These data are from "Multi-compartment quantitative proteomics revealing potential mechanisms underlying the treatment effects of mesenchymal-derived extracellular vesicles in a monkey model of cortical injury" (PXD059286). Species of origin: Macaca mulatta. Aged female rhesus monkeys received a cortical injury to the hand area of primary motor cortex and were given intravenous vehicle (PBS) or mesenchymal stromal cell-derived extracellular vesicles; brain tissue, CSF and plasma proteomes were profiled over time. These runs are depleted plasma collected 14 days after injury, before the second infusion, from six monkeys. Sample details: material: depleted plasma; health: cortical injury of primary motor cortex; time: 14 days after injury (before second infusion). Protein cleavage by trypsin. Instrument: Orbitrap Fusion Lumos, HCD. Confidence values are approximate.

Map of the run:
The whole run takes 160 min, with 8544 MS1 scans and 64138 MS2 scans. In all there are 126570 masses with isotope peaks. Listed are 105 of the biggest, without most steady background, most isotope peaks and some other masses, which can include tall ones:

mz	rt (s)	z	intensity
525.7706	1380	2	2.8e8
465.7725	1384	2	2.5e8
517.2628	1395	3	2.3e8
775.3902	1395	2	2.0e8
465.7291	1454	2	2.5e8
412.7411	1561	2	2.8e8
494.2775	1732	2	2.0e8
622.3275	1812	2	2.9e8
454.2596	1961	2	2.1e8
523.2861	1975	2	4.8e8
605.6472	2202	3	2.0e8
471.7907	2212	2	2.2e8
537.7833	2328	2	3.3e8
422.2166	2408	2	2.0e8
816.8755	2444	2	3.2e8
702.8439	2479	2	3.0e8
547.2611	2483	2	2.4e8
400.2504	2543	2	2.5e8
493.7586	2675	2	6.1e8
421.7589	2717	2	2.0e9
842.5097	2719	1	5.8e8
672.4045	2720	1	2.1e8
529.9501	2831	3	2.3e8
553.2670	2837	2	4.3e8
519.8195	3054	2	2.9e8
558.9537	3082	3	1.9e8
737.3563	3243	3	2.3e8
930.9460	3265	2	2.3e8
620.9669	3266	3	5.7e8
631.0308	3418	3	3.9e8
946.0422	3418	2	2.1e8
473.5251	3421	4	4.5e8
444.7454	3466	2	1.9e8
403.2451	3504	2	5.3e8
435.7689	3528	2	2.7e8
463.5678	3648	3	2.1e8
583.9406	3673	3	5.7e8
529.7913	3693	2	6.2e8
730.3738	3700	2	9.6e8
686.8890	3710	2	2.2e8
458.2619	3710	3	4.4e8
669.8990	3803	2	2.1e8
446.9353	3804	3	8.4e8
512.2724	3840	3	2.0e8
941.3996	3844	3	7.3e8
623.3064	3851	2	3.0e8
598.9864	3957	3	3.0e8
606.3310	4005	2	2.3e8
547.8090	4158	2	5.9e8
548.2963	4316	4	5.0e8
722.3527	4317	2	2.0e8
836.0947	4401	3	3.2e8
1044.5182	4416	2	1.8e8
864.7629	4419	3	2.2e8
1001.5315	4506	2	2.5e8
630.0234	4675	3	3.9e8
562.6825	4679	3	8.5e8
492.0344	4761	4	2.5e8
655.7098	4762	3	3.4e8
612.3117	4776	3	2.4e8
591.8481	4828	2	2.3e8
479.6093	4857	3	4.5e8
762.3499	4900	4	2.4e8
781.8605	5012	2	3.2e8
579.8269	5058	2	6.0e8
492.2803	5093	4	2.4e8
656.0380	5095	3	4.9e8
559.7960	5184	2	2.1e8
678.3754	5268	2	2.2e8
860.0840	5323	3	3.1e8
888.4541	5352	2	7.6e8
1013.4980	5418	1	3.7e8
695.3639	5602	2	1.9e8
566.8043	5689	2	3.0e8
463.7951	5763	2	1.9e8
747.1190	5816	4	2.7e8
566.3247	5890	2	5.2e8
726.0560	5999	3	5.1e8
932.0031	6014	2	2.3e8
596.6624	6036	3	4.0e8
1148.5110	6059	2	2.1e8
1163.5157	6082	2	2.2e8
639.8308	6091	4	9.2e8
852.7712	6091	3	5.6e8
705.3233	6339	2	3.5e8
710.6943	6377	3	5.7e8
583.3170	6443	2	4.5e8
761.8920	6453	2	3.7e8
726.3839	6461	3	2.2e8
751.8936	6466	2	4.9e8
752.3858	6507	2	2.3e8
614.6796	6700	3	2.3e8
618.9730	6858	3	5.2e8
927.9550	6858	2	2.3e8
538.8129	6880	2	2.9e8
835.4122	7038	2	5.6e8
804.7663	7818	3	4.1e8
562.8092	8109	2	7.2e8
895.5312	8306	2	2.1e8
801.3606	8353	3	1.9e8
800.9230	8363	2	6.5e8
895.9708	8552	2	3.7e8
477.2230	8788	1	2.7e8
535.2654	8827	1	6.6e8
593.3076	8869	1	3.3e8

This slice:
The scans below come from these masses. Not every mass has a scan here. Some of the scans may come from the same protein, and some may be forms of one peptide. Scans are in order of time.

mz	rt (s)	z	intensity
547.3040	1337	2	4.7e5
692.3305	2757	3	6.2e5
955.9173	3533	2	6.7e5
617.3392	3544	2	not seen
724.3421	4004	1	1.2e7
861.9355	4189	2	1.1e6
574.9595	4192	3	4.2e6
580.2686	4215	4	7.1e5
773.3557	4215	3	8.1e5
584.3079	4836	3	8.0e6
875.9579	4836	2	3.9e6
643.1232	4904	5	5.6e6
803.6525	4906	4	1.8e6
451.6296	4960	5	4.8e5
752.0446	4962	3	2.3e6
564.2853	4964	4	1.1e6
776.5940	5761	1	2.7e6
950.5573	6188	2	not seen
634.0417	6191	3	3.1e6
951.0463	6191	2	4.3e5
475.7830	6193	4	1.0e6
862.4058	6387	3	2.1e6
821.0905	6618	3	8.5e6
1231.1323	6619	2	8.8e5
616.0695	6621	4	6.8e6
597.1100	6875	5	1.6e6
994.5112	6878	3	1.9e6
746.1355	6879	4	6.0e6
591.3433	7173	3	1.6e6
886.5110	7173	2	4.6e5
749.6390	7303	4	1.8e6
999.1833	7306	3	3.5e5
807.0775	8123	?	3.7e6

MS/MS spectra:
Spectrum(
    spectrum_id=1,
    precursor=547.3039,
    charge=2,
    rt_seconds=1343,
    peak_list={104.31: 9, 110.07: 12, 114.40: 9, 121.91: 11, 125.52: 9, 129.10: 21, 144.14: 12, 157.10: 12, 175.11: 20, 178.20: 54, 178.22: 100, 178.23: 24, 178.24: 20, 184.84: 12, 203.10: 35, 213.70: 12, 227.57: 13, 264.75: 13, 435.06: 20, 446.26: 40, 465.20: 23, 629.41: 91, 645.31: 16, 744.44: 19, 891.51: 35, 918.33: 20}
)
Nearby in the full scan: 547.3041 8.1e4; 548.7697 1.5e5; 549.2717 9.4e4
Proposed peptides:
1. TTFDPKKTR (90%)
Source protein: Plasma protease C1 inhibitor (SERPING1, F7F4G6)
Annotation: [(175.11, "a_2"), (203.10, "b_2"), (446.26, "y_7^2"), (465.20, "b_4"), (629.41, "y_5"), (744.44, "y_6"), (891.51, "y_7")]

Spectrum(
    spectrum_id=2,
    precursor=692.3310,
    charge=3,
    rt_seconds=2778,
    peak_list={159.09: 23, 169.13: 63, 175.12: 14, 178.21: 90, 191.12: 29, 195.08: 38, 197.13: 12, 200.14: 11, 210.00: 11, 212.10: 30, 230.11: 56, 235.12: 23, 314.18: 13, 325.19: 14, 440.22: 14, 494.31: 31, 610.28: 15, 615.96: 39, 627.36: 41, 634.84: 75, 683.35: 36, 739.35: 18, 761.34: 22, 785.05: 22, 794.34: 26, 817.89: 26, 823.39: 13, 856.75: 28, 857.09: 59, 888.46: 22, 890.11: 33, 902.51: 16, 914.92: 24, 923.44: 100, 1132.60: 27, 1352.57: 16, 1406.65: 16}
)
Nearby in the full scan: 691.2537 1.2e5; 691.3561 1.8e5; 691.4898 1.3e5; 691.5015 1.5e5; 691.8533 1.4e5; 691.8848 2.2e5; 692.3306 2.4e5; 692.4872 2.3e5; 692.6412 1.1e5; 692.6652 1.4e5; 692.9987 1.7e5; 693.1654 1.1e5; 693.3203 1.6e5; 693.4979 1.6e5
Proposed peptides:
1. TQPNLDNC[+57.0215]PFHEQPHLK (90%)
Source protein: Cystatin-C (CST3, O19092)
Annotation: [(212.10, "b_2-H2O"), (230.11, "b_2"), (325.19, "internal PNL"), (494.31, "y_4"), (615.96, "y_15^3"), (761.34, "y_12^2"), (817.89, "y_13^2"), (888.46, "y_7"), (914.92, "y_15-NH3^2"), (923.44, "y_15^2"), (1132.60, "y_9"), (1406.65, "y_11")]

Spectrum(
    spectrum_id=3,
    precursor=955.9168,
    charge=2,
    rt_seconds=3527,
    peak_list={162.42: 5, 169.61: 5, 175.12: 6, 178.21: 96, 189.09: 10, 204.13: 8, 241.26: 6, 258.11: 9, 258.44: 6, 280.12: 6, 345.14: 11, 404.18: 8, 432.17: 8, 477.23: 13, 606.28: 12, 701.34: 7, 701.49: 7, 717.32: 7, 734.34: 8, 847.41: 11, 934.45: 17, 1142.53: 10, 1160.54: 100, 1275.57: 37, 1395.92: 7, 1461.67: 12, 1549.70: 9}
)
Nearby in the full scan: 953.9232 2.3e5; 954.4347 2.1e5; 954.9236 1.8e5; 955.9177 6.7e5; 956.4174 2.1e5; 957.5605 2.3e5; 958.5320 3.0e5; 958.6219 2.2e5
Proposed peptides:
1. TSSSSWDPESLQEGSEGK (99%)
Source protein: Plasma protease C1 inhibitor (SERPING1, F7F4G6)
Annotation: [(189.09, "b_2"), (204.13, "y_2"), (258.11, "b_3-H2O"), (345.14, "b_4-H2O"), (432.17, "b_5-H2O"), (477.23, "y_5"), (606.28, "y_6"), (717.32, "y_7-NH3"), (734.34, "y_7"), (847.41, "y_8"), (934.45, "y_9"), (1142.53, "y_11-H2O"), (1160.54, "y_11"), (1275.57, "y_12"), (1461.67, "y_13")]

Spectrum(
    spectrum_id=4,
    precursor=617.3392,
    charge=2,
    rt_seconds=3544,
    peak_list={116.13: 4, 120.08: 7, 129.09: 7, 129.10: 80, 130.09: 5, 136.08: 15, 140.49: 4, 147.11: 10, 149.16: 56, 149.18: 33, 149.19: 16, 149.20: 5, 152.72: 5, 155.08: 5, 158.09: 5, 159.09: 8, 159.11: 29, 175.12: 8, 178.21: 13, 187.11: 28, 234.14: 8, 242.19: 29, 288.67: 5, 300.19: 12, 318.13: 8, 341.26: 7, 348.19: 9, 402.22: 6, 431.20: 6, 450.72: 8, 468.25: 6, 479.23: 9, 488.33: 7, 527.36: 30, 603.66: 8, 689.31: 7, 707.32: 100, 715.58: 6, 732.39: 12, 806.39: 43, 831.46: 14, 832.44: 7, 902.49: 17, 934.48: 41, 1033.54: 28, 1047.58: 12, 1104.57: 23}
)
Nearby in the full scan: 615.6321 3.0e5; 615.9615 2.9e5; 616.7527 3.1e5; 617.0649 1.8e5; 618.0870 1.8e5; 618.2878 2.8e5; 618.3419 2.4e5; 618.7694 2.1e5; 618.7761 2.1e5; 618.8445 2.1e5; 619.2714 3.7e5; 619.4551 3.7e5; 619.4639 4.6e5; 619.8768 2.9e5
Proposed peptides:
1. SVIKVPMMNSK (99%)
Source protein: Plasma protease C1 inhibitor (SERPING1, F7F4G6)
Annotation: [(129.10, "y_1-H2O"), (130.09, "y_1-NH3"), (147.11, "y_1"), (159.11, "a_2"), (187.11, "b_2"), (234.14, "y_2"), (242.19, "internal IK"), (300.19, "b_3"), (341.26, "internal VIK"), (348.19, "y_3"), (479.23, "y_4"), (527.36, "b_5"), (689.31, "y_6-H2O"), (707.32, "y_6"), (806.39, "y_7"), (934.48, "y_8"), (1047.58, "y_9")]

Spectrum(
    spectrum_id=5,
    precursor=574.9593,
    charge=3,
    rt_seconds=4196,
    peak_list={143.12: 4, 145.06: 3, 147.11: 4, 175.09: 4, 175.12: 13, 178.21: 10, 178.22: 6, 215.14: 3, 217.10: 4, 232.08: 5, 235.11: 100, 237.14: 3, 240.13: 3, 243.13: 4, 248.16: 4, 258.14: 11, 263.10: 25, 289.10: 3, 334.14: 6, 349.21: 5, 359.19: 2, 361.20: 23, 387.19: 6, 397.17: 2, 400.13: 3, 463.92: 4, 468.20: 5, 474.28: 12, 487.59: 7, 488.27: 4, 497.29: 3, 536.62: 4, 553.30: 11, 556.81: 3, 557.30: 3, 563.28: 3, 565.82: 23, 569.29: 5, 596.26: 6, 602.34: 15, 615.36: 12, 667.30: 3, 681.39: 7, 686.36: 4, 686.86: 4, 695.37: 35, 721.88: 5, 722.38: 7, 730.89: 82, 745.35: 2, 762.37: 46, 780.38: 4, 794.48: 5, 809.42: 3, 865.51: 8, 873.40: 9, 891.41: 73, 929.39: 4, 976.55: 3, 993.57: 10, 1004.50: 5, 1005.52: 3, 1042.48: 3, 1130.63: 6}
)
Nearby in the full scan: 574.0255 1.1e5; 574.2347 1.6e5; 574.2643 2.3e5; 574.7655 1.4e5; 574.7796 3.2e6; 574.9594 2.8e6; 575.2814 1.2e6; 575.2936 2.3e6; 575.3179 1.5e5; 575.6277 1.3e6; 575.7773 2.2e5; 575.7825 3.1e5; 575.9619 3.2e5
Proposed peptides:
1. DFAC[+57.0215]VHQALKGFTTK (99%)
Source protein: Plasma protease C1 inhibitor (SERPING1, F7F4G6)
Annotation: [(147.11, "y_1"), (232.08, "internal AC[+57.0215]"), (235.11, "a_2"), (237.14, "internal VH"), (248.16, "y_2"), (263.10, "b_2"), (334.14, "b_3"), (349.21, "y_3"), (397.17, "internal C[+57.0215]VH"), (463.92, "y_12^3"), (468.20, "internal AC[+57.0215]VH"), (487.59, "y_13^3"), (497.29, "y_9^2"), (536.62, "y_14^3"), (553.30, "y_5"), (556.81, "y_10-H2O^2"), (557.30, "y_10-NH3^2"), (565.82, "y_10^2"), (569.29, "p-NH3^3"), (615.36, "y_11^2"), (681.39, "y_6"), (686.36, "y_12-H2O^2"), (686.86, "y_12-NH3^2"), (695.37, "y_12^2"), (721.88, "y_13-H2O^2"), (722.38, "y_13-NH3^2"), (730.89, "y_13^2"), (794.48, "y_7"), (865.51, "y_8"), (929.39, "b_8"), (976.55, "y_9-NH3"), (993.57, "y_9"), (1042.48, "b_9"), (1130.63, "y_10")]

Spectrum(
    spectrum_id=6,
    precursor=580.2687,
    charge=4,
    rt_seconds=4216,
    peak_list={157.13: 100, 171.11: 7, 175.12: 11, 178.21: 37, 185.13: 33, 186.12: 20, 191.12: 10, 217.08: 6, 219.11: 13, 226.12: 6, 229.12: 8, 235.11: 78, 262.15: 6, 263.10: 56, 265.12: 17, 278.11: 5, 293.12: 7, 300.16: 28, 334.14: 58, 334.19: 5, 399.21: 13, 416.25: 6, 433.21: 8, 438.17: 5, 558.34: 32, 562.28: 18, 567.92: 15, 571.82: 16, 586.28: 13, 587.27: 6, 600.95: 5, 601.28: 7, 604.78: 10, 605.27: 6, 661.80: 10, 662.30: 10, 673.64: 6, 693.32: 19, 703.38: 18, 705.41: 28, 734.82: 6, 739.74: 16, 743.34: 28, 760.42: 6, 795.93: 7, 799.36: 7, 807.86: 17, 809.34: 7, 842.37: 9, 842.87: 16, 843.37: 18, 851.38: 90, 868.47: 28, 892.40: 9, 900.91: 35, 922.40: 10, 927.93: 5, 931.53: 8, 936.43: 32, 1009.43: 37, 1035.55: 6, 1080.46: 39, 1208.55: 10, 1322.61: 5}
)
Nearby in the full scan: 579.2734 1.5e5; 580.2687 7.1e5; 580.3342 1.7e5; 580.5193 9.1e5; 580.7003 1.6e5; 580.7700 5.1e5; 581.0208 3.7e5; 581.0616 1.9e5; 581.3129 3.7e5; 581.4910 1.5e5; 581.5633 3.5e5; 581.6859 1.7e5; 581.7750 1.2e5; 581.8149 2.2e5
Proposed peptides:
1. ALDFAVSEYNKASNDMYHSR (99%)
Source protein: Cystatin-C (CST3, O19092)
Annotation: [(157.13, "a_2"), (171.11, "internal AV"), (175.12, "y_1"), (185.13, "b_2"), (191.12, "internal FA-CO"), (219.11, "internal FA"), (229.12, "internal LD"), (235.11, "internal DF-CO"), (262.15, "y_2"), (263.10, "internal DF"), (265.12, "internal EY-CO"), (278.11, "internal YN"), (293.12, "internal EY"), (300.16, "b_3"), (334.14, "internal DFA"), (399.21, "y_3"), (433.21, "internal DFAV"), (562.28, "y_4"), (567.92, "y_14^3"), (600.95, "y_15^3"), (601.28, "y_15^3 isotope"), (604.78, "y_10^2"), (661.80, "y_11^2"), (662.30, "y_11^2 isotope"), (673.64, "y_17^3"), (693.32, "y_5"), (734.82, "y_12-NH3^2"), (743.34, "y_12^2"), (799.36, "y_13-NH3^2"), (807.86, "y_13^2"), (842.37, "y_14-H2O^2"), (842.87, "y_14-NH3^2"), (843.37, "y_14-NH3^2 isotope"), (851.38, "y_14^2"), (892.40, "y_15-NH3^2"), (900.91, "y_15^2"), (922.40, "y_7"), (927.93, "y_16-NH3^2"), (936.43, "y_16^2"), (1009.43, "y_8"), (1080.46, "y_9"), (1208.55, "y_10"), (1322.61, "y_11")]

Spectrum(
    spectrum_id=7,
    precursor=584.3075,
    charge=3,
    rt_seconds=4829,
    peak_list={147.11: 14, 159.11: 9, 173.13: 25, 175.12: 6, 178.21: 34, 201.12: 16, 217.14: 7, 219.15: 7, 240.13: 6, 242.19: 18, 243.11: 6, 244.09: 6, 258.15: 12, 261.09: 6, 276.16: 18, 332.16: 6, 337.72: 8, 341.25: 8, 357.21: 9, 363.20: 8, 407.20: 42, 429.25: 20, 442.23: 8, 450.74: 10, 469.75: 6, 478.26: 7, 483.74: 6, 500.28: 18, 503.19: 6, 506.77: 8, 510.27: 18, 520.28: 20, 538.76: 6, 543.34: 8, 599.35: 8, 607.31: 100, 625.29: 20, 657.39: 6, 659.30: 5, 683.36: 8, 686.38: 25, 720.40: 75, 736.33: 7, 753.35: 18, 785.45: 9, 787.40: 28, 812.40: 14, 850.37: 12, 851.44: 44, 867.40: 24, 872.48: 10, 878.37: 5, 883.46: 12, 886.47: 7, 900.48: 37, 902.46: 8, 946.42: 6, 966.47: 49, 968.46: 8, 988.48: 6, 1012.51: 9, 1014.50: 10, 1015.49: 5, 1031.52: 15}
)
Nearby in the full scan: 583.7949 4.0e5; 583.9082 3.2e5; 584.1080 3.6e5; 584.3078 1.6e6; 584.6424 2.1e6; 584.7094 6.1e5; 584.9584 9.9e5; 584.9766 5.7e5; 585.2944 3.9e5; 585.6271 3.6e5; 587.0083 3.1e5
Proposed peptides:
1. IKVTTNQDMLSIMEK (99%)
Source protein: Plasma protease C1 inhibitor (SERPING1, F7F4G6)
Annotation: [(147.11, "y_1"), (173.13, "internal VT-CO"), (201.12, "internal VT"), (242.19, "b_2"), (243.11, "internal NQ"), (244.09, "internal QD"), (258.15, "y_2-H2O"), (261.09, "internal ME"), (276.16, "y_2"), (332.16, "internal MLS"), (341.25, "b_3"), (407.20, "y_3"), (442.23, "b_8-NH3^2"), (450.74, "b_8^2"), (520.28, "y_4"), (538.76, "y_9-H2O^2"), (543.34, "b_5"), (607.31, "y_5"), (657.39, "b_6"), (720.40, "y_6"), (785.45, "b_7"), (851.44, "y_7"), (872.48, "a_8"), (883.46, "b_8-NH3"), (900.48, "b_8"), (966.47, "y_8"), (1014.50, "b_9-NH3"), (1031.52, "b_9")]

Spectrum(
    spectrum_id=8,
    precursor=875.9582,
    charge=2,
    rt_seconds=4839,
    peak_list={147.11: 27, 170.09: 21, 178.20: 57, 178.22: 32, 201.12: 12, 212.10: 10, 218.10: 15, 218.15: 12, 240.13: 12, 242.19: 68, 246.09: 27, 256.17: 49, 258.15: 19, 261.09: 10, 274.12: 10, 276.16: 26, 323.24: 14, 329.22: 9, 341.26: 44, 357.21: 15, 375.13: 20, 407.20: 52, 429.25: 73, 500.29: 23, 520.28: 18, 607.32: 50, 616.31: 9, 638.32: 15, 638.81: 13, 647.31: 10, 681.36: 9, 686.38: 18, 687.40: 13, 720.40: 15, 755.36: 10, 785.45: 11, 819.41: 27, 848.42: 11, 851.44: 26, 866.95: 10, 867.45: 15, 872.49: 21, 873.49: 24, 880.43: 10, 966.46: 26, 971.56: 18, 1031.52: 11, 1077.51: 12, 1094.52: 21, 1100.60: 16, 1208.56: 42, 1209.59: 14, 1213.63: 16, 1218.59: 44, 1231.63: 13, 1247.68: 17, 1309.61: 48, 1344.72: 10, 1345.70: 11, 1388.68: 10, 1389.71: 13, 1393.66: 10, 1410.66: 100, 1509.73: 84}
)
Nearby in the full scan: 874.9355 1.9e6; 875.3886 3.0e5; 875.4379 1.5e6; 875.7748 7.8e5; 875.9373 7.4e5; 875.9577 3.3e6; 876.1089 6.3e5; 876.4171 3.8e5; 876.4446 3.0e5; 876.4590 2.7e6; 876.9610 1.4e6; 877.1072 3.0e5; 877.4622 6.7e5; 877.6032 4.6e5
Same neutral mass as scan 7, in a different charge state and at about the same time. Recurring here: that scan's y_1, y_2, y_3, y_4, y_5, y_6, y_7 and y_8.
Proposed peptides:
1. IKVTTNQDMLSIMEK (99%)
Source protein: Plasma protease C1 inhibitor (SERPING1, F7F4G6)
Annotation: [(147.11, "y_1"), (201.12, "internal VT"), (242.19, "b_2"), (258.15, "y_2-H2O"), (261.09, "internal ME"), (276.16, "y_2"), (323.24, "b_3-H2O"), (329.22, "internal KVT"), (341.26, "b_3"), (407.20, "y_3"), (520.28, "y_4"), (607.32, "y_5"), (616.31, "b_11^2"), (720.40, "y_6"), (755.36, "y_13^2"), (785.45, "b_7"), (819.41, "y_14^2"), (851.44, "y_7"), (866.95, "p-H2O^2"), (867.45, "p-NH3^2"), (966.46, "y_8"), (1031.52, "b_9"), (1077.51, "y_9-NH3"), (1094.52, "y_9"), (1208.56, "y_10"), (1213.63, "b_11-H2O"), (1231.63, "b_11"), (1309.61, "y_11"), (1344.72, "b_12"), (1410.66, "y_12"), (1509.73, "y_13")]
Probably co-isolated: NMEQFQVSVSVAPNAK (2+, m/z 874.94): y_2 218.15, b_2 246.09, b_3 375.13, y_4 429.25, y_5 500.29, y_7 686.38, y_9 872.49, y_10 971.56

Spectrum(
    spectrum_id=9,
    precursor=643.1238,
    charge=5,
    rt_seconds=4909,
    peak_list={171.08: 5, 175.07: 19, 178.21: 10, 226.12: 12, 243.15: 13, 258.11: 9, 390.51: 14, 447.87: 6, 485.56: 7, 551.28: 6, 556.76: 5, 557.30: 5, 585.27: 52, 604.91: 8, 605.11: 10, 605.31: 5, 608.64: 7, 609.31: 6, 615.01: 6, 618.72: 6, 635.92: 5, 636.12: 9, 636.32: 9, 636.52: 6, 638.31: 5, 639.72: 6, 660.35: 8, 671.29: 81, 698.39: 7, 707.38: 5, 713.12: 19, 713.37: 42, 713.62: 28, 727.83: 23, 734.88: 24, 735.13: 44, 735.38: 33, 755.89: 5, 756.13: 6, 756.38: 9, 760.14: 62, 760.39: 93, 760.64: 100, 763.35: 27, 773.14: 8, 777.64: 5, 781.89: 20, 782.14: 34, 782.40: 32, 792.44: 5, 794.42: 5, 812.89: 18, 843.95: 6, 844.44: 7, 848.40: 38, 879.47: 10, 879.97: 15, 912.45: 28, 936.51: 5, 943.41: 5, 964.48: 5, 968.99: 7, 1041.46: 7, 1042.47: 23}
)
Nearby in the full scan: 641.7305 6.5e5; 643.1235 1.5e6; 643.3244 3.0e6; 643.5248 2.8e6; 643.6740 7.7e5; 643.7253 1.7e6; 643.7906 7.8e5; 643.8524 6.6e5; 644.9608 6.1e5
Proposed peptides:
1. SSTSPDRIFFHLKAVALGDGGHYTC[+57.0215]RYR (40%)
2. something unlisted (60%)
Annotation: [(175.07, "b_2"), (258.11, "b_3-H2O"), (390.51, "y_9^3"), (447.87, "y_11^3"), (485.56, "y_12^3"), (556.76, "y_8^2"), (585.27, "y_9^2"), (608.64, "y_16^3"), (638.31, "b_11^2"), (639.72, "p-NH3^5"), (671.29, "y_11^2"), (727.83, "y_12^2"), (763.35, "y_13^2"), (794.42, "b_14^2"), (812.89, "y_14^2"), (843.95, "b_15^2"), (848.40, "y_15^2"), (879.47, "b_16^2"), (879.97, "b_16^2 isotope"), (912.45, "y_16^2"), (968.99, "y_17^2")]

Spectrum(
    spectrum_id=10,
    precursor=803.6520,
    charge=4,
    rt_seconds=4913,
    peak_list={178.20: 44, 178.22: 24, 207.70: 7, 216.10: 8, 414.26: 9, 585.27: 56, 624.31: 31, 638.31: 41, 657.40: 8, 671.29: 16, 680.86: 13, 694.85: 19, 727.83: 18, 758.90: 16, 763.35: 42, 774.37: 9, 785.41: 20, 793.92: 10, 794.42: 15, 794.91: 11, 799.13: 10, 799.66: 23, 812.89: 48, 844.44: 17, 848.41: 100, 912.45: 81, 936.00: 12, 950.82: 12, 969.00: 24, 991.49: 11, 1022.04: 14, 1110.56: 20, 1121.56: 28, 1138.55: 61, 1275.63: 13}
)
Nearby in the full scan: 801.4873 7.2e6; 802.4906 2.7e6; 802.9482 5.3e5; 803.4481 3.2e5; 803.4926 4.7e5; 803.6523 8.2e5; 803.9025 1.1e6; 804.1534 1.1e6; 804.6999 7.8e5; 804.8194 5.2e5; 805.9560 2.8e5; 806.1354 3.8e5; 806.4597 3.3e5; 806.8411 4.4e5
Proposed peptides:
1. SSTSPDRIFFHLKAVALGDGGHYTC[+57.0215]RYR (40%)
2. something unlisted (60%)
Annotation: [(585.27, "y_9^2"), (638.31, "b_11^2"), (671.29, "y_11^2"), (694.85, "b_12^2"), (727.83, "y_12^2"), (758.90, "b_13^2"), (763.35, "y_13^2"), (785.41, "b_14-H2O^2"), (794.42, "b_14^2"), (812.89, "y_14^2"), (848.41, "y_15^2"), (912.45, "y_16^2"), (936.00, "b_17^2"), (969.00, "y_17^2"), (991.49, "b_9"), (1022.04, "b_19^2"), (1110.56, "a_10"), (1138.55, "b_10"), (1275.63, "b_11")]

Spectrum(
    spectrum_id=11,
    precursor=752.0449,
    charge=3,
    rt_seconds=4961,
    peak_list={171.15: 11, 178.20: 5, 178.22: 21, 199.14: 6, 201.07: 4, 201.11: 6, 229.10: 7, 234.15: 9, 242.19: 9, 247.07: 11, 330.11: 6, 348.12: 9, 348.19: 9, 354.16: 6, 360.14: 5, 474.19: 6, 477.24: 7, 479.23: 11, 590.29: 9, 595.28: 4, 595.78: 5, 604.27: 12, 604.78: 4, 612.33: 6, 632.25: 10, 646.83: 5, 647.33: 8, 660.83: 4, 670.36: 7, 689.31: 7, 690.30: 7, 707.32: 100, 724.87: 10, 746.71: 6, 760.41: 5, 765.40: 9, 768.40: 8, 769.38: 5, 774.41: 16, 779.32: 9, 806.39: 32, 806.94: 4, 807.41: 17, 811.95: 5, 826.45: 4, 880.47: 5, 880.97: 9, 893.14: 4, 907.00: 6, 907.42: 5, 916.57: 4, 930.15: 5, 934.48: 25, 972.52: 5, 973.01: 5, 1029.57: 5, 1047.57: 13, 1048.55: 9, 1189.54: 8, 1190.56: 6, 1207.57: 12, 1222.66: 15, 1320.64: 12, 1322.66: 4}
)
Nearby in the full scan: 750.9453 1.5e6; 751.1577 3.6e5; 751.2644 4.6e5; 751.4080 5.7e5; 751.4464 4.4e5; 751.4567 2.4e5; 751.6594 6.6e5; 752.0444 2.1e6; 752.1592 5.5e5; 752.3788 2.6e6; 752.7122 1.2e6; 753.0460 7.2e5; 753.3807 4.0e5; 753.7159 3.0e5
Relative to scan 4, the neutral mass is about 1020.45 Da heavier. Shared peaks include scan 4's y_2, y_3, y_4, y_6, y_7, y_8 and y_9. Shifted by that mass: that scan's b_2 to 1207.57 (b_10 here), b_3 to 1320.64 (b_11 here).
Proposed peptides:
1. MDTFHFKNSVIKVPMMNSK (99%)
Source protein: Plasma protease C1 inhibitor (SERPING1, F7F4G6)
Annotation: [(201.11, "internal PM-CO"), (229.10, "internal PM"), (234.15, "y_2"), (242.19, "internal IK"), (247.07, "b_2"), (330.11, "b_3-H2O"), (348.12, "b_3"), (348.19, "y_3"), (354.16, "y_6^2"), (360.14, "internal PMM"), (474.19, "internal PMMN"), (477.24, "internal FKNS"), (479.23, "y_4"), (595.28, "b_10-H2O^2"), (595.78, "b_10-NH3^2"), (632.25, "b_5"), (660.83, "b_11^2"), (689.31, "y_6-H2O"), (690.30, "y_6-NH3"), (707.32, "y_6"), (724.87, "b_12^2"), (765.40, "b_13-H2O^2"), (774.41, "b_13^2"), (779.32, "b_6"), (806.39, "y_7"), (811.95, "y_14^2"), (880.47, "y_15^2"), (880.97, "y_15^2 isotope"), (907.42, "b_7"), (934.48, "y_8"), (1029.57, "y_9-H2O"), (1047.57, "y_9"), (1189.54, "b_10-H2O"), (1207.57, "b_10"), (1320.64, "b_11")]

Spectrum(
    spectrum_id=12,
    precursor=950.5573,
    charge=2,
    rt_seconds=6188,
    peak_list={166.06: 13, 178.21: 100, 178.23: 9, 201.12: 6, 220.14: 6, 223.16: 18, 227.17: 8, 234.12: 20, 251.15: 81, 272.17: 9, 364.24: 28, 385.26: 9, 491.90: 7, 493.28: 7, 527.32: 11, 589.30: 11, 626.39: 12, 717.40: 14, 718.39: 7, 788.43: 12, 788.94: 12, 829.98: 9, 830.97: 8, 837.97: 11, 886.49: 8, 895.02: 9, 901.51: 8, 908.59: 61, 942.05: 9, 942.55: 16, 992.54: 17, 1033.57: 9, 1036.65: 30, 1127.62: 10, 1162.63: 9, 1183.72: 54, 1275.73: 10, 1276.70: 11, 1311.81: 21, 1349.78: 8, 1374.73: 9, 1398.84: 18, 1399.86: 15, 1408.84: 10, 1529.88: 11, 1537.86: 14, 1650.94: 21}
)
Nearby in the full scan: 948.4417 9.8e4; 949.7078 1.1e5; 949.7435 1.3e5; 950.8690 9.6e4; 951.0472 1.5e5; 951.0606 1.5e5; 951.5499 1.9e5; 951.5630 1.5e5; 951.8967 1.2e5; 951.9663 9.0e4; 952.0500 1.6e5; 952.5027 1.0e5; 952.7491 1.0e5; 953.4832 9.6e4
Proposed peptides:
1. KLEMSKFQPTLLVLPR (99%)
Source protein: Plasma protease C1 inhibitor (SERPING1, F7F4G6)
Annotation: [(272.17, "y_2"), (385.26, "y_3"), (589.30, "b_5"), (717.40, "b_6"), (829.98, "y_14^2"), (908.59, "y_8"), (942.05, "p-NH3^2"), (942.55, "p-NH3^2 isotope"), (992.54, "b_8"), (1036.65, "y_9"), (1183.72, "y_10"), (1311.81, "y_11"), (1398.84, "y_12"), (1529.88, "y_13")]

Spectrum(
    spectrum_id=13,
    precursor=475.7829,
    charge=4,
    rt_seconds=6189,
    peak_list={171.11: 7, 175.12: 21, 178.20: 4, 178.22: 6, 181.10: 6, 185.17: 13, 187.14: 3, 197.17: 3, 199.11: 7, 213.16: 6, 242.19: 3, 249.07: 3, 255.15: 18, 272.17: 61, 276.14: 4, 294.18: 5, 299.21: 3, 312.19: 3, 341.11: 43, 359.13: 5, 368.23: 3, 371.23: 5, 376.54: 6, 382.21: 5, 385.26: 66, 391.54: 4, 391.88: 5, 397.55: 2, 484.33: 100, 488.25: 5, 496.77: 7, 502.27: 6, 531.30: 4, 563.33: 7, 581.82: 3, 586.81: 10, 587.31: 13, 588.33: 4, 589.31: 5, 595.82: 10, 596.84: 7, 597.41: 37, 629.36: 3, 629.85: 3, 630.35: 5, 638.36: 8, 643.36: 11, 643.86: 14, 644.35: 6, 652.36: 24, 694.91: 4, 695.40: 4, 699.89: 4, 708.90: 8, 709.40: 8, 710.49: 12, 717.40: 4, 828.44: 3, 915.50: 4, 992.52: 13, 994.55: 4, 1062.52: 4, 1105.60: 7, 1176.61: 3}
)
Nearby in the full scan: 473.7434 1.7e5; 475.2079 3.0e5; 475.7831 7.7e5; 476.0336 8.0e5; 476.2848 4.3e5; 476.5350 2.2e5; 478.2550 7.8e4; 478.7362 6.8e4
Same neutral mass as scan 12, in a different charge state and at about the same time. Recurring here: scan 12's b_5, b_6, b_8, y_2 and y_3.
Proposed peptides:
1. KLEMSKFQPTLLVLPR (99%)
Source protein: Plasma protease C1 inhibitor (SERPING1, F7F4G6)
Annotation: [(171.11, "internal PT-CO"), (175.12, "y_1"), (181.10, "internal PT-H2O"), (185.17, "internal LV-CO"), (199.11, "internal PT"), (213.16, "internal LV"), (242.19, "b_2"), (255.15, "y_2-NH3"), (272.17, "y_2"), (276.14, "internal FQ"), (294.18, "internal PTL-H2O"), (299.21, "y_5^2"), (312.19, "internal PTL"), (368.23, "y_3-NH3"), (371.23, "b_3"), (385.26, "y_3"), (397.55, "b_10^3"), (484.33, "y_4"), (488.25, "b_8-NH3^2"), (496.77, "b_8^2"), (502.27, "b_4"), (586.81, "b_10-H2O^2"), (587.31, "b_10-H2O^2 isotope"), (589.31, "b_5"), (595.82, "b_10^2"), (597.41, "y_5"), (643.36, "b_11-H2O^2"), (643.86, "b_11-H2O^2 isotope"), (652.36, "b_11^2"), (699.89, "b_12-H2O^2"), (708.90, "b_12^2"), (709.40, "b_12^2 isotope"), (710.49, "y_6"), (717.40, "b_6"), (992.52, "b_8")]

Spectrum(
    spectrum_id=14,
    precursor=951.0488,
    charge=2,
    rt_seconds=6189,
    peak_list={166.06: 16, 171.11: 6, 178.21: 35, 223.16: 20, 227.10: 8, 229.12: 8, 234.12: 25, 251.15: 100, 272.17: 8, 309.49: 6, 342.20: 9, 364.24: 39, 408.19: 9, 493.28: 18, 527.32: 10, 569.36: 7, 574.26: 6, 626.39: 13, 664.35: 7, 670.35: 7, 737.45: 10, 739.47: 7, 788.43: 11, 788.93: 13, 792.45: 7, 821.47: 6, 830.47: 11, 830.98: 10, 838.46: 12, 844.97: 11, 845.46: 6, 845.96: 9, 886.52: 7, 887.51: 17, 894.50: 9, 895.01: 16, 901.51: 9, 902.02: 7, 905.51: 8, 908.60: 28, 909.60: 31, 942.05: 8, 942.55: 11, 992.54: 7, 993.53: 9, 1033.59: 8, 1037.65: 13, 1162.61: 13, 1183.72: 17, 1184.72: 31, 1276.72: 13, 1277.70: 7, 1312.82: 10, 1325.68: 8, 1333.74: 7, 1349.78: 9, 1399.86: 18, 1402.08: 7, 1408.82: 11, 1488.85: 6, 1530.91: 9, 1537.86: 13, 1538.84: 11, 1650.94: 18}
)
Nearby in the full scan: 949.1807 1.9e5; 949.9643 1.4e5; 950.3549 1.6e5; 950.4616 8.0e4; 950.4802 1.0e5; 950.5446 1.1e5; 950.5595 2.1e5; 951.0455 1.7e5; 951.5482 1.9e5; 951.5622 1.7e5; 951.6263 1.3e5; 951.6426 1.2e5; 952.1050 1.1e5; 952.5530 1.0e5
Relative to scan 12, the neutral mass is about 0.98 Da heavier. The peaks in common include that scan's y_2 and y_8. Moved by the same mass, divided by the ion's charge: that scan's b_8 to 993.53, y_9 to 1037.65, y_10 to 1184.72, y_11 to 1312.82, y_14^2 to 830.47.
Proposed peptides:
1. KLEMSKFQ[+0.9840]PTLLVLPR (80%)
2. something unlisted (20%)
Source protein: Plasma protease C1 inhibitor (SERPING1, F7F4G6), if the peptide is right
Annotation: [(272.17, "y_2"), (821.47, "y_14-H2O^2"), (830.47, "y_14^2"), (908.60, "y_8"), (909.60, "y_8 isotope"), (942.05, "p-H2O^2"), (942.55, "p-NH3^2"), (993.53, "b_8"), (1037.65, "y_9"), (1184.72, "y_10"), (1312.82, "y_11"), (1399.86, "y_12"), (1530.91, "y_13")]

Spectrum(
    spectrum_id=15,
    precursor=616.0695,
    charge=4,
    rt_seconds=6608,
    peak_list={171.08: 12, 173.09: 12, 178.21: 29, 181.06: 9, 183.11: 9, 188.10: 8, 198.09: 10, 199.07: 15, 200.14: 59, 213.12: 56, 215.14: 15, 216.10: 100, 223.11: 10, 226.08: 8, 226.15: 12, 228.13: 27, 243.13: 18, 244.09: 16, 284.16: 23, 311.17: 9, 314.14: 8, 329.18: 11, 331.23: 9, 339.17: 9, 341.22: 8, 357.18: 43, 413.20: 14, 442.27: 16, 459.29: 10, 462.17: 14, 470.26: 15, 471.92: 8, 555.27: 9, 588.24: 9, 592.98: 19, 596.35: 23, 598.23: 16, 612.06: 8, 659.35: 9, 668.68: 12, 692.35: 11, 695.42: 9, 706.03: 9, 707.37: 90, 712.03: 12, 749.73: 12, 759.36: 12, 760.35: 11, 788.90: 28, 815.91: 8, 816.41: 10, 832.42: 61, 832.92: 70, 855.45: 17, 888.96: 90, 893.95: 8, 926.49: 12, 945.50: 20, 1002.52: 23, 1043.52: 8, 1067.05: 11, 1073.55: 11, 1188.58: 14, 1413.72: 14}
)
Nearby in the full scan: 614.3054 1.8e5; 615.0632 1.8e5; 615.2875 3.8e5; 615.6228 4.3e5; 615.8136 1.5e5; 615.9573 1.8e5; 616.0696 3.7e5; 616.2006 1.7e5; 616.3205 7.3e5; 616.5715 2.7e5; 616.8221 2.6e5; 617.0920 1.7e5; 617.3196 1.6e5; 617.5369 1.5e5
Proposed peptides: unidentified

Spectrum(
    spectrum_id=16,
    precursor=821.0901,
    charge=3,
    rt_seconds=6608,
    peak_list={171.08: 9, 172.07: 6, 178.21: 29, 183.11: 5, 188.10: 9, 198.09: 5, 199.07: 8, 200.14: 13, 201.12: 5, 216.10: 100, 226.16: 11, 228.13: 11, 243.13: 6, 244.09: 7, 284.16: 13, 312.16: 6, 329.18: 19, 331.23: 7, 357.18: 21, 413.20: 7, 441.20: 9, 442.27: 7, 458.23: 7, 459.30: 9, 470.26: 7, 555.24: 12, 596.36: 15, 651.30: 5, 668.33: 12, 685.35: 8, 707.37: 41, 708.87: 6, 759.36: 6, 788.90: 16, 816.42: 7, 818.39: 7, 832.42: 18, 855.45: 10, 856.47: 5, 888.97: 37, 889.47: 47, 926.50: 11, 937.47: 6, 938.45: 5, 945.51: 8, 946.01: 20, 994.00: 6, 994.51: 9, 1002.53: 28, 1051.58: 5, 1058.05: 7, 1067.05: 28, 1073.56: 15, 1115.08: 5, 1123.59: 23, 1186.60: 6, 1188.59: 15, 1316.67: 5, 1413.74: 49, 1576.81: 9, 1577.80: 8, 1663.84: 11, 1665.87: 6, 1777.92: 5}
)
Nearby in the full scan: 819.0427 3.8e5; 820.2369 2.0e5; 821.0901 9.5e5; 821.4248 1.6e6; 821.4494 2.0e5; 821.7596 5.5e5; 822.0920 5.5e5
Proposed peptides: unknown

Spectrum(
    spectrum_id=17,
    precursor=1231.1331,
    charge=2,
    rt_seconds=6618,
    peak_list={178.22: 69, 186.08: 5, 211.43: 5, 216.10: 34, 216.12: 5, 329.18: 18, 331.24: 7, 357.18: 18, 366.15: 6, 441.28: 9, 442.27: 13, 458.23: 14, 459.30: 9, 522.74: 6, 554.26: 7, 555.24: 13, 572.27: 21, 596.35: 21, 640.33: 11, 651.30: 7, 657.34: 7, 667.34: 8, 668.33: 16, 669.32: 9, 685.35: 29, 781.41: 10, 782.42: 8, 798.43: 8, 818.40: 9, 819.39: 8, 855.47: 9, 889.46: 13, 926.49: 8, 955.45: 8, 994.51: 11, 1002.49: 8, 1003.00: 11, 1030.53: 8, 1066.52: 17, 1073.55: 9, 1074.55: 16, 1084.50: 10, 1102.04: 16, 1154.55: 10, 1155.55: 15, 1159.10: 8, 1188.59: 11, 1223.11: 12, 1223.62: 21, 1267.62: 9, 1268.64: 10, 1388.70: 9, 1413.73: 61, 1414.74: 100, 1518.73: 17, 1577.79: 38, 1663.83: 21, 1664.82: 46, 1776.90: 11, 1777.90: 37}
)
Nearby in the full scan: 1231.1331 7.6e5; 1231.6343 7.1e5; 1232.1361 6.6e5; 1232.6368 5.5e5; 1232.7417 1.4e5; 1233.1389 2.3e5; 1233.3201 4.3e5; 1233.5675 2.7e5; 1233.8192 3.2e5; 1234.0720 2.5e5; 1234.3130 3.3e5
Proposed peptides: unknown

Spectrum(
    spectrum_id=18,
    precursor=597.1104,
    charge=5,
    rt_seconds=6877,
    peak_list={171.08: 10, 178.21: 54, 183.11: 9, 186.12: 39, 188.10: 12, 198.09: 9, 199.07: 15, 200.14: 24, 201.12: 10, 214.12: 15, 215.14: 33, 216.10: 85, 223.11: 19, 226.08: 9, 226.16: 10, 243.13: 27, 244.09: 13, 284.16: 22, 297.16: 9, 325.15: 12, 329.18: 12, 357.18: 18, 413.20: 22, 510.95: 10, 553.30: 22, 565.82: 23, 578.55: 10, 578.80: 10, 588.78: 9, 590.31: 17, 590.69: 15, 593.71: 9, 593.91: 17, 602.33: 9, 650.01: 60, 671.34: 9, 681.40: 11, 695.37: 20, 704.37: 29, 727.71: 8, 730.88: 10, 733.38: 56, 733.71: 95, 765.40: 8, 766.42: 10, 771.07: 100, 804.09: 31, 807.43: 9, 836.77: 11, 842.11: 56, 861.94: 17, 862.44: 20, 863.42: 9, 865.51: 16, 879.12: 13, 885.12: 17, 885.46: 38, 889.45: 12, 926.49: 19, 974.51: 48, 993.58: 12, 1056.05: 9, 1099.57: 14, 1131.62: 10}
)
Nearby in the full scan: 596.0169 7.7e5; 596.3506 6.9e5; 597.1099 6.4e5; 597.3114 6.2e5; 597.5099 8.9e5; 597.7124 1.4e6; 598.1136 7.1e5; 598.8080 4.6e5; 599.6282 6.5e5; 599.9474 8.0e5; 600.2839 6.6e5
Compared with scan 5, the neutral mass is about 1258.66 Da heavier. Shared peaks include that scan's y_5, y_6, y_8, y_9, y_10^2, y_12^2 and y_13^2.
Proposed peptides:
1. TNLENVLSYPKDFAC[+57.0215]VHQALKGFTTK (99%)
Source protein: Plasma protease C1 inhibitor (SERPING1, F7F4G6)
Annotation: [(183.11, "internal LS-H2O"), (186.12, "internal KG"), (188.10, "a_2"), (198.09, "b_2-H2O"), (199.07, "b_2-NH3"), (201.12, "internal LS"), (214.12, "internal NV"), (215.14, "internal LE-CO"), (216.10, "b_2"), (226.08, "internal EN-H2O"), (226.16, "internal PK"), (243.13, "internal LE"), (244.09, "internal EN"), (329.18, "b_3"), (357.18, "internal NLE"), (553.30, "y_5"), (565.82, "y_10^2"), (593.71, "p-NH3^5"), (593.91, "p-NH3^5 isotope"), (650.01, "y_17^3"), (671.34, "b_6"), (681.40, "y_6"), (695.37, "y_12^2"), (704.37, "y_18^3"), (730.88, "y_13^2"), (733.38, "y_19^3"), (733.71, "y_19^3 isotope"), (771.07, "y_20^3"), (804.09, "y_21^3"), (842.11, "y_22^3"), (861.94, "y_15^2"), (862.44, "y_15^2 isotope"), (865.51, "y_8"), (885.12, "y_23^3"), (885.46, "y_23^3 isotope"), (974.51, "y_17^2"), (993.58, "y_9"), (1056.05, "y_18^2"), (1099.57, "y_19^2")]

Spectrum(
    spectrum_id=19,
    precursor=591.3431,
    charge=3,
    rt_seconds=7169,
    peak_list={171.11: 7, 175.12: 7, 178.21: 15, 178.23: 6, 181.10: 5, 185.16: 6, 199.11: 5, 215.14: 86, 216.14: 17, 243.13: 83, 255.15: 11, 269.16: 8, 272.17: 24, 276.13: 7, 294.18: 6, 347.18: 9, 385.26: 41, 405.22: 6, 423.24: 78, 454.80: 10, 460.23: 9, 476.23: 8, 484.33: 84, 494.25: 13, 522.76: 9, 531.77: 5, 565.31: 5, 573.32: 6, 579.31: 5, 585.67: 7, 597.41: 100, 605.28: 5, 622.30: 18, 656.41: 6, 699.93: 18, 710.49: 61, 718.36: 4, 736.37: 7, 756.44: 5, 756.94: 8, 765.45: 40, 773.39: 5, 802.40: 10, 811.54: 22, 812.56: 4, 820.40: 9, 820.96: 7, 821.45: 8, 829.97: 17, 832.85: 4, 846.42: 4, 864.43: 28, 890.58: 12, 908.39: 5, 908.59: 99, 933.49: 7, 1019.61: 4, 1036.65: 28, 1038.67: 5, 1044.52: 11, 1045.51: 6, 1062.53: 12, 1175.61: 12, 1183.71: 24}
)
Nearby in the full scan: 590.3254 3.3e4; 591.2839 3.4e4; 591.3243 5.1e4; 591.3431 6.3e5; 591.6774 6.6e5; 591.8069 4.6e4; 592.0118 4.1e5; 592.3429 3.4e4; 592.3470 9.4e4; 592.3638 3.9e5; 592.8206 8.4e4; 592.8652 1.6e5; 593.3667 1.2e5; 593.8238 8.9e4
Relative to scan 12, this peptide measures about 128.09 Da lighter. Recurring here: scan 12's y_2, y_3, y_8, y_9, y_10 and y_14^2. Moved by the same mass: that scan's b_8 to 864.43 (b_7 here).
Proposed peptides:
1. LEMSKFQPTLLVLPR (99%)
Source protein: Plasma protease C1 inhibitor (SERPING1, F7F4G6)
Annotation: [(171.11, "internal PT-CO"), (175.12, "y_1"), (181.10, "internal PT-H2O"), (199.11, "internal PT"), (215.14, "a_2"), (216.14, "internal SK"), (243.13, "b_2"), (255.15, "y_2-NH3"), (272.17, "y_2"), (276.13, "internal FQ"), (347.18, "internal MSK"), (385.26, "y_3"), (454.80, "y_8^2"), (484.33, "y_4"), (522.76, "b_9-H2O^2"), (531.77, "b_9^2"), (579.31, "b_10-H2O^2"), (585.67, "p-NH3^3"), (597.41, "y_5"), (656.41, "y_11^2"), (699.93, "y_12^2"), (710.49, "y_6"), (718.36, "b_6-H2O"), (736.37, "b_6"), (756.44, "y_13-H2O^2"), (756.94, "y_13-NH3^2"), (765.45, "y_13^2"), (811.54, "y_7"), (820.96, "y_14-H2O^2"), (821.45, "y_14-NH3^2"), (829.97, "y_14^2"), (846.42, "b_7-H2O"), (864.43, "b_7"), (890.58, "y_8-H2O"), (908.59, "y_8"), (1036.65, "y_9"), (1044.52, "b_9-H2O"), (1045.51, "b_9-NH3"), (1062.53, "b_9"), (1175.61, "b_10"), (1183.71, "y_10")]

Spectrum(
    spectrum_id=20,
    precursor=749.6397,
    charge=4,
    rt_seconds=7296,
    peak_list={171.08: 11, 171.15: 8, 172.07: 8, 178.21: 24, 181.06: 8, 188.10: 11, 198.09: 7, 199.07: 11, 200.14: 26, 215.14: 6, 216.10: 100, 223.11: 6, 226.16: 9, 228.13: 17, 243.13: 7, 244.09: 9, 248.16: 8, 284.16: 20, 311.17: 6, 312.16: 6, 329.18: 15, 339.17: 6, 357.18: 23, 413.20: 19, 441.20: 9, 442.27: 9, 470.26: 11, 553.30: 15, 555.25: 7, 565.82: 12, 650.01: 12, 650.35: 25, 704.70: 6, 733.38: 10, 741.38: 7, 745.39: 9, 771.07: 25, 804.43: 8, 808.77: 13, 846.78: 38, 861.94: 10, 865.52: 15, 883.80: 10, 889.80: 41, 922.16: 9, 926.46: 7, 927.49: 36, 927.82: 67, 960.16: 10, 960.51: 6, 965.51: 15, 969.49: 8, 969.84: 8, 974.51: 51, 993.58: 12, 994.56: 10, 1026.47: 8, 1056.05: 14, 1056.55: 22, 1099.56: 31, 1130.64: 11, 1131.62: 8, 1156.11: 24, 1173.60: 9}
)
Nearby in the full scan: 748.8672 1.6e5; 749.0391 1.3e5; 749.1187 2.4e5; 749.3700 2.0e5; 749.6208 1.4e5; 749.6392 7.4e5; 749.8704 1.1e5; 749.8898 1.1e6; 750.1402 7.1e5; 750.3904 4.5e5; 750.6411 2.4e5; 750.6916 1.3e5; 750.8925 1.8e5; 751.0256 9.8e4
Proposed peptides: none found

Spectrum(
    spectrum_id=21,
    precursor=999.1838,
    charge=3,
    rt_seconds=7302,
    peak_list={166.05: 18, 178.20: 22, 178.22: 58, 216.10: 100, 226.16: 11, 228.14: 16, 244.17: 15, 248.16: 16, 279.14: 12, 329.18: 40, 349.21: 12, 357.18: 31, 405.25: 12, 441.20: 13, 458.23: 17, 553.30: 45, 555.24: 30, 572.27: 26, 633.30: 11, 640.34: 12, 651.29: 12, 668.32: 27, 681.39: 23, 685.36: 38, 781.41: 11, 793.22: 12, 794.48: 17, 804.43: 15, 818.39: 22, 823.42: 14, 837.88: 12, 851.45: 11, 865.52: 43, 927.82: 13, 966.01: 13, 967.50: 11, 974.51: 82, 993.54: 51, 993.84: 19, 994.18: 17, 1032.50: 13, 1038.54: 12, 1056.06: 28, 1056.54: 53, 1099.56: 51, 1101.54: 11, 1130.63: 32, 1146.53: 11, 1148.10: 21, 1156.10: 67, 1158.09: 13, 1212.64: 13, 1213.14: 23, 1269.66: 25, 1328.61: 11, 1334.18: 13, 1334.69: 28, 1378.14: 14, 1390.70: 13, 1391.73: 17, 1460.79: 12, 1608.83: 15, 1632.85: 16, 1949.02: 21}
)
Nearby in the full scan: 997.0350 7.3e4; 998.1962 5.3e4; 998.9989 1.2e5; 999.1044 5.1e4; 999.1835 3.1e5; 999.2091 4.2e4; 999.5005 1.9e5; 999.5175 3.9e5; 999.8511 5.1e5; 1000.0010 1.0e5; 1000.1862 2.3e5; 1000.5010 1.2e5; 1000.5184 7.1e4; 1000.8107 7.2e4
Proposed peptides: unassigned

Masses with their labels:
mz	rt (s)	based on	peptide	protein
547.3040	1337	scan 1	TTFDPKKTR	SERPING1
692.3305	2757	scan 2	TQPNLDNC[+57.0215]PFHEQPHLK	CST3
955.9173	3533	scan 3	TSSSSWDPESLQEGSEGK	SERPING1
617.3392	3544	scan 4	SVIKVPMMNSK	SERPING1
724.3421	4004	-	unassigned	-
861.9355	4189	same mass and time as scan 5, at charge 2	DFAC[+57.0215]VHQALKGFTTK	SERPING1
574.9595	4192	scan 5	DFAC[+57.0215]VHQALKGFTTK	SERPING1
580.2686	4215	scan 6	ALDFAVSEYNKASNDMYHSR	CST3
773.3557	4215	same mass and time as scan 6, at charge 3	ALDFAVSEYNKASNDMYHSR	CST3
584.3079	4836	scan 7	IKVTTNQDMLSIMEK	SERPING1
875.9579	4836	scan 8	IKVTTNQDMLSIMEK	SERPING1
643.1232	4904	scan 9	SSTSPDRIFFHLKAVALGDGGHYTC[+57.0215]RYR (only a guess)	-
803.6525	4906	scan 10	SSTSPDRIFFHLKAVALGDGGHYTC[+57.0215]RYR (only a guess)	-
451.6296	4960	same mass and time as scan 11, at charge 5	MDTFHFKNSVIKVPMMNSK	SERPING1
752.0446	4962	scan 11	MDTFHFKNSVIKVPMMNSK	SERPING1
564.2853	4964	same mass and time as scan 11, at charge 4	MDTFHFKNSVIKVPMMNSK	SERPING1
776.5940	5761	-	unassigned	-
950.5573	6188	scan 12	KLEMSKFQPTLLVLPR	SERPING1
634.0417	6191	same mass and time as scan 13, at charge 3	KLEMSKFQPTLLVLPR	SERPING1
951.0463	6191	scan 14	KLEMSKFQ[+0.9840]PTLLVLPR (uncertain)	SERPING1, if the peptide is right
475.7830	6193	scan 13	KLEMSKFQPTLLVLPR	SERPING1
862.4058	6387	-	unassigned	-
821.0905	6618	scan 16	unassigned	-
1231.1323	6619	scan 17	unassigned	-
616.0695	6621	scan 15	unassigned	-
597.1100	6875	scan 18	TNLENVLSYPKDFAC[+57.0215]VHQALKGFTTK	SERPING1
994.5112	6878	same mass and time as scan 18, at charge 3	TNLENVLSYPKDFAC[+57.0215]VHQALKGFTTK	SERPING1
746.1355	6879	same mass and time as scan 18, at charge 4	TNLENVLSYPKDFAC[+57.0215]VHQALKGFTTK	SERPING1
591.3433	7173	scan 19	LEMSKFQPTLLVLPR	SERPING1
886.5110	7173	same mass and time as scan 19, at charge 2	LEMSKFQPTLLVLPR	SERPING1
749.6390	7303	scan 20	unassigned	-
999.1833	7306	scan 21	unassigned	-
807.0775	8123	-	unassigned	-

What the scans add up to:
- Scans 1, 3, 4, 5, 7, 8, 11, 12, 13, 18 and 19: 9 peptides of Plasma protease C1 inhibitor (SERPING1, F7F4G6). These scans cover residues 154-171, 318-343, 428-455 and 512-542 of its 627 residues. Scan 14 may belong here too.
- Scans 2 and 6: 2 peptides of Cystatin-C (CST3, O19092). These scans cover residues 52-71 and 102-118 of its 146 residues.